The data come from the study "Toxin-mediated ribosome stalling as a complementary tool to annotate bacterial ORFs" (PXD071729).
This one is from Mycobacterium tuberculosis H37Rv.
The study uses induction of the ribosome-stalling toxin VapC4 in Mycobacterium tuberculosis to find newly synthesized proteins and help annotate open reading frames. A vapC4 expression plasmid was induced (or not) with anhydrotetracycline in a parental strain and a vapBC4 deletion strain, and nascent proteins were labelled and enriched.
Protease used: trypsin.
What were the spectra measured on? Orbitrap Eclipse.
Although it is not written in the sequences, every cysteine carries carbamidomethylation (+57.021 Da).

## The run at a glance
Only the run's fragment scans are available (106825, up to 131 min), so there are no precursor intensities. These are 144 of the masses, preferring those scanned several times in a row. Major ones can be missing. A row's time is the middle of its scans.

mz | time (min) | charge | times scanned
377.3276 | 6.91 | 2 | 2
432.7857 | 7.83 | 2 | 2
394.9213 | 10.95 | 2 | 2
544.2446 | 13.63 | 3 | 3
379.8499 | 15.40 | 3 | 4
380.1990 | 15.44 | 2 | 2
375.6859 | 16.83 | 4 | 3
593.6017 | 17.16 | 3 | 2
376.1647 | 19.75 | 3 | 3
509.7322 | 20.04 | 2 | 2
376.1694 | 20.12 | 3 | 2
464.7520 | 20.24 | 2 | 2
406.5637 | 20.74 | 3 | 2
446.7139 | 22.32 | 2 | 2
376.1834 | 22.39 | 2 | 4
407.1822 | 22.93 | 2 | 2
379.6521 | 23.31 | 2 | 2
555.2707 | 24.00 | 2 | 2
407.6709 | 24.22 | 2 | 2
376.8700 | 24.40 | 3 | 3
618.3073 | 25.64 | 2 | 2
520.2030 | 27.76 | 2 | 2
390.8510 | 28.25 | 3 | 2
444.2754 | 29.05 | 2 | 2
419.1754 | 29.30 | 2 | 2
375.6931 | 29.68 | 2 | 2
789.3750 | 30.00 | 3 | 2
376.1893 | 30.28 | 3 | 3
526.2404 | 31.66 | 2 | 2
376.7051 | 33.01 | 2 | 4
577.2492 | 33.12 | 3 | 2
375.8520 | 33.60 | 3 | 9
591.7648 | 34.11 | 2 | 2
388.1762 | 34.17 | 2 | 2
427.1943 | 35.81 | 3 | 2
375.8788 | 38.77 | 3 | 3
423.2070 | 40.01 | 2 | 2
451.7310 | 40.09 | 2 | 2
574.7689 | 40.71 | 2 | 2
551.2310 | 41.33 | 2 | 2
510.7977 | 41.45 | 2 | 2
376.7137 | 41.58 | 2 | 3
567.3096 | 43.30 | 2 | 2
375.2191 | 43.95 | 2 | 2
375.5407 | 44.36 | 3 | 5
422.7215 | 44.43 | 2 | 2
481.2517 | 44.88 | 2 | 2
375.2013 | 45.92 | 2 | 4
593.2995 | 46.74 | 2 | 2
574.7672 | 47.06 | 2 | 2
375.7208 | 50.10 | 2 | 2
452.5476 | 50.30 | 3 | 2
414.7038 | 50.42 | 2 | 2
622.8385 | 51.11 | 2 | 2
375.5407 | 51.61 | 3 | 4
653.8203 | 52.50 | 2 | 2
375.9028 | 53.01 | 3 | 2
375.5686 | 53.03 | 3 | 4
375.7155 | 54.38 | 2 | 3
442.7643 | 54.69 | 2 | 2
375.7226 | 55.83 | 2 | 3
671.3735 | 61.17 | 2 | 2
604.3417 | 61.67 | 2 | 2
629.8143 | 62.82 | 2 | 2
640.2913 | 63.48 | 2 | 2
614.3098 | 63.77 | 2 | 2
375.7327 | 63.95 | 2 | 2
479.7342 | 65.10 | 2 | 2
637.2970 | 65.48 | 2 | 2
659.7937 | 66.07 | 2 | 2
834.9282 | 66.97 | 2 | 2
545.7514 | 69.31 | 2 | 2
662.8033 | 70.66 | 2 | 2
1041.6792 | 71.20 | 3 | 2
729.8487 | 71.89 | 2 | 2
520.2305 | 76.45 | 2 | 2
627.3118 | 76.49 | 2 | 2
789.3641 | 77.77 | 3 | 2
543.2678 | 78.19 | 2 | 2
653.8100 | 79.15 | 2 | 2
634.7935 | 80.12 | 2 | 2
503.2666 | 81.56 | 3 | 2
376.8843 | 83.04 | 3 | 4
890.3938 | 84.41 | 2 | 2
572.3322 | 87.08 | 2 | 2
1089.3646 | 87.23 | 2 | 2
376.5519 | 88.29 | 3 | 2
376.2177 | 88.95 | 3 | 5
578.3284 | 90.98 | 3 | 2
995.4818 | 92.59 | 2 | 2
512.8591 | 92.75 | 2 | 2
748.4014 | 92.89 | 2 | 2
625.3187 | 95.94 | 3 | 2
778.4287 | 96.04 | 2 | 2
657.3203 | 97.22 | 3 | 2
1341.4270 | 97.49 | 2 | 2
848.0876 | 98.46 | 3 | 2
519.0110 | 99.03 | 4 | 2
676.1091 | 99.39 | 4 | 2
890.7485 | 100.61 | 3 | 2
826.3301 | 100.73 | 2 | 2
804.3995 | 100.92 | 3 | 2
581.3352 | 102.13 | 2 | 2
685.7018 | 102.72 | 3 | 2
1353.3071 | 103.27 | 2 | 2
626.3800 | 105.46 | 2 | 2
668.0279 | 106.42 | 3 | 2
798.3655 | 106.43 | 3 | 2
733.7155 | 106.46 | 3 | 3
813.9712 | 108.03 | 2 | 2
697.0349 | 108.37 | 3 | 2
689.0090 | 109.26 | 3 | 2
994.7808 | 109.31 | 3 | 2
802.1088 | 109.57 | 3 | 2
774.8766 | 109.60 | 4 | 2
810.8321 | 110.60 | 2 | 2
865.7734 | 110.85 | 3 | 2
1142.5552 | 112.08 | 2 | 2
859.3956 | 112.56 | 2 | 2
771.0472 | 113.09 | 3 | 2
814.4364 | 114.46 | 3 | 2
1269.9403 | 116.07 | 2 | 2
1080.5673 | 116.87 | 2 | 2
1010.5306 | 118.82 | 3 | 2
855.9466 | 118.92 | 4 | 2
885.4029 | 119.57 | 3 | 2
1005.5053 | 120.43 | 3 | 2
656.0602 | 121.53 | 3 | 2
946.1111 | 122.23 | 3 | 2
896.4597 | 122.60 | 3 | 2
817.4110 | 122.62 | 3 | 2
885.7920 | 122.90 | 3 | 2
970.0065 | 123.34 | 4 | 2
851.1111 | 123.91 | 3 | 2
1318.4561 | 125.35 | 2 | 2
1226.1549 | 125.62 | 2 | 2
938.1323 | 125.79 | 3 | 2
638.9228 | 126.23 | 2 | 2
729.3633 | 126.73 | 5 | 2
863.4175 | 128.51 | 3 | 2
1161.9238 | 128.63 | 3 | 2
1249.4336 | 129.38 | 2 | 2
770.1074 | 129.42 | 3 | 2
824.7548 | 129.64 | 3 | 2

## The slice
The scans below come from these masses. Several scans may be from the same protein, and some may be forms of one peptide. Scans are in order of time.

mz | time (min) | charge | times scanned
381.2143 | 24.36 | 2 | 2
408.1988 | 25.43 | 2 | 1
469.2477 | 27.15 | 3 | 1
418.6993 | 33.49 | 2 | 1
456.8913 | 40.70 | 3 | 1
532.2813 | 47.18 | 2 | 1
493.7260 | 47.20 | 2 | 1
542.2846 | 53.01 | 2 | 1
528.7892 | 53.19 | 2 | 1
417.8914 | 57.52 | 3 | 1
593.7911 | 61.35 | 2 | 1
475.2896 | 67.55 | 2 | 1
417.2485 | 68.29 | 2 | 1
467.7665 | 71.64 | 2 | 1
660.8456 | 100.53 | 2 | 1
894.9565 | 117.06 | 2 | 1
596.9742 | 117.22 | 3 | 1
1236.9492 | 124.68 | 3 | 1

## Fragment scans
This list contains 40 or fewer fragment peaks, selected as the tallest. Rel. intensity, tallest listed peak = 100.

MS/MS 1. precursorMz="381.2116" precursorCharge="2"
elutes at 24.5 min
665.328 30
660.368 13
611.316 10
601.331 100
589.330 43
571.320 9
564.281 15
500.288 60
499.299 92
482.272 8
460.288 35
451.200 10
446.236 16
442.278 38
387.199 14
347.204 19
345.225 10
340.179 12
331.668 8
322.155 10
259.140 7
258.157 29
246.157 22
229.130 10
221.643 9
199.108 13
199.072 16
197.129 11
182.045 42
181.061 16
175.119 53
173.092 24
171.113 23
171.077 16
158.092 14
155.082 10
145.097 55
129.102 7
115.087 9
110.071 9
Peptide candidates:
#1 TAELATR (near certain, 99%)
From: 5'-3' exonuclease (Rv2090, P9WNU3) (or a close relative)
Annotation: a2 145.097, b2-H2O 155.082, y1-NH3 158.092, b2 173.092, y1 175.119, y4-H2O²⁺ 221.643, y2-H2O 258.157, y2-NH3 259.140, y3 347.204, y4-H2O 442.278, y4 460.288, y5-H2O 571.320, y5 589.330, y6 660.368

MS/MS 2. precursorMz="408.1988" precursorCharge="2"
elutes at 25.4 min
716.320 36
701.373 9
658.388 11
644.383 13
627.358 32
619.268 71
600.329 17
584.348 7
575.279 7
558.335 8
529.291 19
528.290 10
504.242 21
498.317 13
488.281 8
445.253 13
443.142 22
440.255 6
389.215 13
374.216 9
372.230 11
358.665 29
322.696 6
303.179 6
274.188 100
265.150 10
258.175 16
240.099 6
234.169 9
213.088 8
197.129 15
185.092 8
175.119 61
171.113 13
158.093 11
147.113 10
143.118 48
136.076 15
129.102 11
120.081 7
Peptide candidates:
#1 VPDDDVR (near certain, 99%)
From: Possible epoxide hydrolase EphF (Epoxide hydratase) (Arene-oxide hydratase) (ephF, P96811)
Annotation: y1-NH3 158.093, y1 175.119, int. PD-CO 185.092, b2 197.129, int. PD 213.088, y2 274.188, y6²⁺ 358.665, y3 389.215, int. PDDD 443.142, y4 504.242, y5 619.268, y6 716.320

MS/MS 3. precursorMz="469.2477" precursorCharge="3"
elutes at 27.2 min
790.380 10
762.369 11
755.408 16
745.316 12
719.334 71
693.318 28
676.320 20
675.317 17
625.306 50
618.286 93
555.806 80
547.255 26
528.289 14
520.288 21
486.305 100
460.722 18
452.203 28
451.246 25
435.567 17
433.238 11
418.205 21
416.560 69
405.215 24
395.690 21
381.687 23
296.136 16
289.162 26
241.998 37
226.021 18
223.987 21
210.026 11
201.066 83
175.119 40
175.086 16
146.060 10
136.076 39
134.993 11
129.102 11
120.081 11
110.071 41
Peptide candidates:
#1 TGHAQRPGDPTLR (very likely, 90%)
From: Oxidative stress regulator AosR (aosR, P9WM25)
Annotation: imm H 110.071, b4-H2O²⁺ 175.086, y1 175.119, b3 296.136, y11³⁺ 416.560, y12³⁺ 435.567, b9²⁺ 460.722, y4 486.305, y9²⁺ 520.288, y10²⁺ 555.806, y7 755.408

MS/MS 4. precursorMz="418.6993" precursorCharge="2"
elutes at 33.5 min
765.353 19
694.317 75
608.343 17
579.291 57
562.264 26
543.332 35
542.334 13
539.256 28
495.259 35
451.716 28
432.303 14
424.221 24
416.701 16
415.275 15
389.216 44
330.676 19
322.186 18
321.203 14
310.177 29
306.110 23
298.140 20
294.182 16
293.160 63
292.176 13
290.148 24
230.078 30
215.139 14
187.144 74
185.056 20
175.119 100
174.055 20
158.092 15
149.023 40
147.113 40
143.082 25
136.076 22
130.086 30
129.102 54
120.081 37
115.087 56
Peptide candidates:
#1 AADW(+3.99)VDR (very likely, 90%)
From: Inorganic pyrophosphatase (ppa, P9WI55)
Annotation: a2 115.087, b2 143.082, y1-NH3 158.092, y1 175.119, y2 290.148, y3 389.216, y4-NH3 562.264, y4 579.291, y5 694.317, y6 765.353

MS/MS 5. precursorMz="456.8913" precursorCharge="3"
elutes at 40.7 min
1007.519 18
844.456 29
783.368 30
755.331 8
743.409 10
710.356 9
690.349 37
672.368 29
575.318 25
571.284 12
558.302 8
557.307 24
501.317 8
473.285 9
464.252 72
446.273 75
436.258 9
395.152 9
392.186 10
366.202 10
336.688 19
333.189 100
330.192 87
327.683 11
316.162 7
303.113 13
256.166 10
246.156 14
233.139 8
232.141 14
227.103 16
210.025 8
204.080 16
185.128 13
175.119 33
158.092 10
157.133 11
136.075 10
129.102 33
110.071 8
Peptide candidates:
#1 CAAIAVPDHGTEK (very likely, 90%)
From: Probable fatty-acid-AMP ligase FadD24 (Fatty-acid-AMP synthetase) (Fatty-acid-AMP synthase) (fadD24, O53903)
Annotation: imm H 110.071, y1-H2O 129.102, a2 204.080, b3 303.113, y7²⁺ 392.186, y5 571.284, y7 783.368

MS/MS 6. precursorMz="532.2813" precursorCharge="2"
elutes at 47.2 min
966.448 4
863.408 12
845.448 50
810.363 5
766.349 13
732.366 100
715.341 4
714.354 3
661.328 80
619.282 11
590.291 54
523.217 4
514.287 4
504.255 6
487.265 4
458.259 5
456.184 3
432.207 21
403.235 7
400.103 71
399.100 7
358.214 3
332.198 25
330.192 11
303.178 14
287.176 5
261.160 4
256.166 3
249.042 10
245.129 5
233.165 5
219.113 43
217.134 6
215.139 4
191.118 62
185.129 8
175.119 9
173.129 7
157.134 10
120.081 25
Peptide candidates:
#1 AFLAAGTEQR (near certain, 99%)
From: Possible epoxide hydrolase EphF (Epoxide hydratase) (Arene-oxide hydratase) (ephF, P96811)
Annotation: imm F 120.081, int. LA-CO 157.134, y1 175.119, int. LA 185.129, a2 191.118, b2 219.113, int. FL-CO 233.165, int. LAA 256.166, int. FL 261.160, y2 303.178, b3 332.198, b4 403.235, y5 590.291, y6 661.328, y7-H2O 714.354, y7-NH3 715.341, y7 732.366, y8 845.448

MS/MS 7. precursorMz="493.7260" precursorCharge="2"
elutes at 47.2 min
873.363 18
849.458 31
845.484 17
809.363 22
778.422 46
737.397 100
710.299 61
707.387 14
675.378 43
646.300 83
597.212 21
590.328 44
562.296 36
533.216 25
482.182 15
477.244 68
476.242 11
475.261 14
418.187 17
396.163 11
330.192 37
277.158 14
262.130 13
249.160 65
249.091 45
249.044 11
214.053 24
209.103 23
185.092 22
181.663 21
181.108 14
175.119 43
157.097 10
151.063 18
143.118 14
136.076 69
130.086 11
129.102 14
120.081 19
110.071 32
Peptide candidates:
#1 LYLDCM(+15.99)R (near certain, 99%)
From: Possible epoxide hydrolase EphF (Epoxide hydratase) (Arene-oxide hydratase) (ephF, P96811)
Annotation: imm Y 136.076, y1 175.119, a2 249.160, b2 277.158, y3-CH4SO 418.187, y3 482.182, y4-CH4SO 533.216, y4 597.212, y5-CH4SO 646.300, y5 710.299, y6-CH4SO 809.363, y6 873.363
Looks chimeric with: TM(+15.99)FISGASR/2 at m/z 493.24, with b2 249.091, b3 396.163, y5 477.244, y6 590.328, y7 737.397

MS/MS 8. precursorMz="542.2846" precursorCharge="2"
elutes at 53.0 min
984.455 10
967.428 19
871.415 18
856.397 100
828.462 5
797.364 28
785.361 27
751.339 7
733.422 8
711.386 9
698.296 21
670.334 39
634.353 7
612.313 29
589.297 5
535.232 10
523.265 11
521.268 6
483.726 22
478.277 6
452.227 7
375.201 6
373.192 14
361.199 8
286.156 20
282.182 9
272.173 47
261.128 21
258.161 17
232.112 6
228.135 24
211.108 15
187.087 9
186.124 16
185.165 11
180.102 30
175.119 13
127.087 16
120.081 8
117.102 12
Peptide candidates:
#1 VLCVPAGDPR (near certain, 99%)
From: Inorganic pyrophosphatase (ppa, P9WI55)
Annotation: y1 175.119, a2 185.165, y2 272.173, b3 373.192, y6 612.313, y7 711.386, y8 871.415
Looks chimeric with: VQADFANYR/2 at m/z 542.27, with b2 228.135, y3 452.227, y4 523.265, y5 670.334, y6 785.361, y7 856.397, y8 984.455

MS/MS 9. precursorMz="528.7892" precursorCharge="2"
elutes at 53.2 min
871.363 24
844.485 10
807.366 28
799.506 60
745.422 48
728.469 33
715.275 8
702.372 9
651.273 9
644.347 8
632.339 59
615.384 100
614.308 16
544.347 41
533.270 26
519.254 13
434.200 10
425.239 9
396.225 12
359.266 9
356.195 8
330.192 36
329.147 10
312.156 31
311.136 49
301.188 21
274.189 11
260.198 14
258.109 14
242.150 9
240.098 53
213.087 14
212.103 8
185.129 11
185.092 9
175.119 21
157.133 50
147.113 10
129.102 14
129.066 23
Peptide candidates:
#1 DPVIVVSGDR (near certain, 99%)
From: 5'-3' exonuclease (Rv2090, P9WNU3) (or a close relative)
Annotation: y1 175.119, a2 185.092, b2 213.087, b3 312.156, b4 425.239, y4 434.200, y5 533.270, y6 632.339, y7 745.422, y8 844.485
Looks chimeric with: EQAIAGQVLK/2 at m/z 528.81, with y1 147.113, b2 258.109, y2 260.198, b3 329.147, y3 359.266, y5 544.347, y6 615.384, y7 728.469, y8 799.506

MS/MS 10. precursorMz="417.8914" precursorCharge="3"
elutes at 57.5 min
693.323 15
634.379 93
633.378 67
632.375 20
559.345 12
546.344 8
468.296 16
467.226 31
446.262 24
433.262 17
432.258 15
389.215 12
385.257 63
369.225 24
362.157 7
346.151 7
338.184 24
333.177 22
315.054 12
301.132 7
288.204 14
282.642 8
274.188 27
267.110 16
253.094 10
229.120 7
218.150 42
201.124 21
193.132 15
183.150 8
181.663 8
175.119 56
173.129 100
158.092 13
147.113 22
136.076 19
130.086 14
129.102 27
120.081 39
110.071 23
Peptide candidates:
#1 SLHEPEIIDAK (near certain, 99%)
From: Oxidative stress regulator AosR (aosR, P9WM25)
Annotation: imm H 110.071, y1-H2O 129.102, y1-NH3 130.086, y1 147.113, a2 173.129, b2 201.124, y2 218.150, b5²⁺ 282.642, y3 333.177, b3 338.184, y4 446.262, b4 467.226, y5 559.345, b6 693.323

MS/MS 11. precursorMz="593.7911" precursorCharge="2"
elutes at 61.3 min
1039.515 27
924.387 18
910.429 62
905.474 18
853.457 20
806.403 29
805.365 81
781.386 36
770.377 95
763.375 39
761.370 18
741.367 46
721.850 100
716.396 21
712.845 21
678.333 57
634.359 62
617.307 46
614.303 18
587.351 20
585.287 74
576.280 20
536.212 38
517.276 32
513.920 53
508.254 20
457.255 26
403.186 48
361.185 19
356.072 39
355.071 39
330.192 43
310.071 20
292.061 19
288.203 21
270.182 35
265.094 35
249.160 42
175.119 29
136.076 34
Peptide candidates:
#1 YLEGGELSYR (very likely, 90%)
From: Phthiotriol/phenolphthiotriol dimycocerosates methyltransferase (Rv2952, P9WIN3)
Annotation: imm Y 136.076, y1 175.119, a2 249.160, prec-NH3²⁺ 585.287, y7-H2O 763.375, y7 781.386, y8 910.429
Looks chimeric with: AAVPSGASTGEHEAVELR/3 at m/z 594.30, with y2 288.203, y5 587.351, y6 716.396, y7 853.457, y9 1039.515

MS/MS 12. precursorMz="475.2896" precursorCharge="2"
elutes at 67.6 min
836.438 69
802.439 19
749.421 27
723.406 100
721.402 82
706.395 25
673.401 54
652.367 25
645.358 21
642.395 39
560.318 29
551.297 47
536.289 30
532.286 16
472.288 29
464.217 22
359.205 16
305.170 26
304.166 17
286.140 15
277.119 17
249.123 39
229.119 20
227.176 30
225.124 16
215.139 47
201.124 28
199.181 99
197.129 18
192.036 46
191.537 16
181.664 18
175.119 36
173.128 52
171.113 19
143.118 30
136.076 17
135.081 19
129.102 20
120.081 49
Peptide candidates:
#1 LLAASAYIK (very likely, 90%)
From: 5'-3' exonuclease (Rv2090, P9WNU3) (or a close relative)
Annotation: y1-H2O 129.102, imm Y 136.076, a2 199.181, b2 227.176, y6 652.367, y7 723.406

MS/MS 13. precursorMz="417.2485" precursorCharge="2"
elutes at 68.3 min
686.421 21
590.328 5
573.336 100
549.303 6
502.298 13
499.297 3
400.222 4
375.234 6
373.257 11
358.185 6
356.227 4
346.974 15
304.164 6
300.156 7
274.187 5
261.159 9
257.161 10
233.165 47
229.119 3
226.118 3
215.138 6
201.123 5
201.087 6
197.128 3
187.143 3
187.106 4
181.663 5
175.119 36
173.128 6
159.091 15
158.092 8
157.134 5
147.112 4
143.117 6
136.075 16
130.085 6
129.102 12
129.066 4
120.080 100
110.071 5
Peptide candidates:
#1 FLAEVVR (near certain, 99%)
From: Phthiotriol/phenolphthiotriol dimycocerosates methyltransferase (Rv2952, P9WIN3)
Annotation: imm F 120.080, y1-NH3 158.092, y1 175.119, int. AE 201.087, int. EV-CO 201.123, int. EV 229.119, a2 233.165, y2-NH3 257.161, b2 261.159, y2 274.187, int. AEV 300.156, y3-NH3 356.227, y3 373.257, y4 502.298, y5 573.336, y6 686.421

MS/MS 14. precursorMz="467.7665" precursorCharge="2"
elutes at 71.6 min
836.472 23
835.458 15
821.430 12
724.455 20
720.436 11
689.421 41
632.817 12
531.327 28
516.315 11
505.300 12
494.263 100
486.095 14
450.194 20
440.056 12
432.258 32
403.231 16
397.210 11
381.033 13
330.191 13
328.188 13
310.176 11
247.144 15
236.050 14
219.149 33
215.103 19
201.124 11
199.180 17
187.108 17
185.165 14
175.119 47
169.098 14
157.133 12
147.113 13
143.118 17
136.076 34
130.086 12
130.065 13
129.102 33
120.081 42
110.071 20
Peptide candidates:
#1 VDLIPSYK (near certain, 99%)
From: 5'-3' exonuclease (Rv2090, P9WNU3) (or a close relative)
Annotation: y1-H2O 129.102, y1-NH3 130.086, imm Y 136.076, y1 147.113, a2 187.108, b2 215.103, y2 310.176, b3 328.188, y3 397.210, y4 494.263, y6 720.436, y7 835.458

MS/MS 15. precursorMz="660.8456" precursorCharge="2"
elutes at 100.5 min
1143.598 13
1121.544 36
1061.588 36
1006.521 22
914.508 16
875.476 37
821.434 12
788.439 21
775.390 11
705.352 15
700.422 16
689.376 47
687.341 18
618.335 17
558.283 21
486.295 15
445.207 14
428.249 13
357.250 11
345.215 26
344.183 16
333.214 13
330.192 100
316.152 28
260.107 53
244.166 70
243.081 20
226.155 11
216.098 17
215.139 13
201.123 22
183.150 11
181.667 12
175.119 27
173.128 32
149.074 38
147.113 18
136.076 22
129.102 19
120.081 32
Peptide candidates:
#1 MQFDVTIEIPK (near certain, 99%)
From: Inorganic pyrophosphatase (ppa, P9WI55)
Annotation: imm F 120.081, y1-H2O 129.102, y1 147.113, y2-H2O 226.155, b2-NH3 243.081, y2 244.166, b2 260.107, int. DVT 316.152, int. TIE 344.183, y3 357.250, y4 486.295, y6 700.422, y9 1061.588

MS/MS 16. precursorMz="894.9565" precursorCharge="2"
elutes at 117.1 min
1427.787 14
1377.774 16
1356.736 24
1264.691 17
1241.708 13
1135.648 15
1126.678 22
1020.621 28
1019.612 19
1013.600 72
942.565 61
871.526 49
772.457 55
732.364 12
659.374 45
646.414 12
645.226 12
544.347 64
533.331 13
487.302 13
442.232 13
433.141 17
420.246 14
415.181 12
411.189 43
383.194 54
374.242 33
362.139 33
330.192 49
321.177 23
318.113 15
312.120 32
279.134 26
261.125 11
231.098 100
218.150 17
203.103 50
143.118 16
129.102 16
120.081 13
Peptide candidates:
#1 TEMADDLAAVLDGLGVAK (near certain, 99%)
From: Possible epoxide hydrolase EphF (Epoxide hydratase) (Arene-oxide hydratase) (ephF, P96811)
Annotation: y1-H2O 129.102, a2 203.103, y2 218.150, b2 231.098, int. MAD 318.113, b3 362.139, y4 374.242, int. ADDL 415.181, int. MADD 433.141, y6 544.347, b6-H2O 645.226, y7 659.374, y8 772.457, y9 871.526, y10 942.565, y11 1013.600, y12 1126.678, y13 1241.708, y14 1356.736, y15 1427.787

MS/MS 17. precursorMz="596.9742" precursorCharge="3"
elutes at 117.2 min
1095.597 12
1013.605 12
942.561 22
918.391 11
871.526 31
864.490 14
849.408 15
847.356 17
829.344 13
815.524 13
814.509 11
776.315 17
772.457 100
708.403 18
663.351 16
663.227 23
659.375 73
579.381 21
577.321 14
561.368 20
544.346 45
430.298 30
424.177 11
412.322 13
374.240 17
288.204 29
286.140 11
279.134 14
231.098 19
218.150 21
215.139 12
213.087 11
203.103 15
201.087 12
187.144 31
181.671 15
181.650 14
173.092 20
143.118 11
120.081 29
The same neutral mass as scan 16, in a different charge state and at about the same time. Shared peaks include that scan's y2, y4, y6, y7, y8, y9, y10 and y11.
Peptide candidates:
#1 TEMADDLAAVLDGLGVAK (near certain, 99%)
From: Possible epoxide hydrolase EphF (Epoxide hydratase) (Arene-oxide hydratase) (ephF, P96811)
Annotation: a2 203.103, b2-H2O 213.087, y2 218.150, b2 231.098, int. LDG 286.140, y4 374.240, y6 544.346, y7 659.375, b6 663.227, y8 772.457, b7 776.315, b8-H2O 829.344, b8 847.356, y9 871.526, b9 918.391, y10 942.561, y11 1013.605

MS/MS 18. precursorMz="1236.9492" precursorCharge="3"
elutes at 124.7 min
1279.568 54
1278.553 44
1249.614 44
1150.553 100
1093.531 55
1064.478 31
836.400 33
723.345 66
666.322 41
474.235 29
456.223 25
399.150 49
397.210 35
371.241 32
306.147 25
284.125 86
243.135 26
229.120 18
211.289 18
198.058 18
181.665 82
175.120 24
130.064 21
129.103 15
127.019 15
Peptide candidates: unassigned

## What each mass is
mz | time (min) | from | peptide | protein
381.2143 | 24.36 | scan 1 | TAELATR | Rv2090 (or a close relative)
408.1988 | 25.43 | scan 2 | VPDDDVR | ephF
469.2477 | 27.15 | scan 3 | TGHAQRPGDPTLR | aosR
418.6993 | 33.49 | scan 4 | AADW(+3.99)VDR | ppa
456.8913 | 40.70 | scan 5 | CAAIAVPDHGTEK | fadD24
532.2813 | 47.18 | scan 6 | AFLAAGTEQR | ephF
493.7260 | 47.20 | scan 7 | LYLDCM(+15.99)R | ephF
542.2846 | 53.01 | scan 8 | VLCVPAGDPR | ppa
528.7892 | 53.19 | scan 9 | DPVIVVSGDR | Rv2090 (or a close relative)
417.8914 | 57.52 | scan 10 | SLHEPEIIDAK | aosR
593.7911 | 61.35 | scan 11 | YLEGGELSYR | Rv2952
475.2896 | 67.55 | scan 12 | LLAASAYIK | Rv2090 (or a close relative)
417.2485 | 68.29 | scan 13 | FLAEVVR | Rv2952
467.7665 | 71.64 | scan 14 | VDLIPSYK | Rv2090 (or a close relative)
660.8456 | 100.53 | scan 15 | MQFDVTIEIPK | ppa
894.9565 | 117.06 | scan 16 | TEMADDLAAVLDGLGVAK | ephF
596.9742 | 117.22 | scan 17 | TEMADDLAAVLDGLGVAK | ephF
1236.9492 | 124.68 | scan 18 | not assigned | -

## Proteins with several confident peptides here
- Scans 1, 9, 12 and 14: 4 peptides of 5'-3' exonuclease (Rv2090, P9WNU3). These scans cover residues 69-76, 138-147, 252-260 and 293-299 of its 318 residues. Each could also come from a close relative.
- Scans 2, 6, 7, 16 and 17: 4 peptides of Possible epoxide hydrolase EphF (Epoxide hydratase) (Arene-oxide hydratase) (ephF, P96811). These scans cover residues 84-101, 188-201 and 290-299 of its 300 residues.
- Scans 3 and 10: 2 peptides of Oxidative stress regulator AosR (aosR, P9WM25). These scans cover residues 80-92 and 124-134 of its 218 residues.
- Scans 4, 8 and 15: 3 peptides of Inorganic pyrophosphatase (ppa, P9WI55). These scans cover residues 1-11, 92-101 and 137-143 of its 162 residues.
- Scans 11 and 13: 2 peptides of Phthiotriol/phenolphthiotriol dimycocerosates methyltransferase (Rv2952, P9WIN3). These scans cover residues 164-170 and 254-263 of its 270 residues.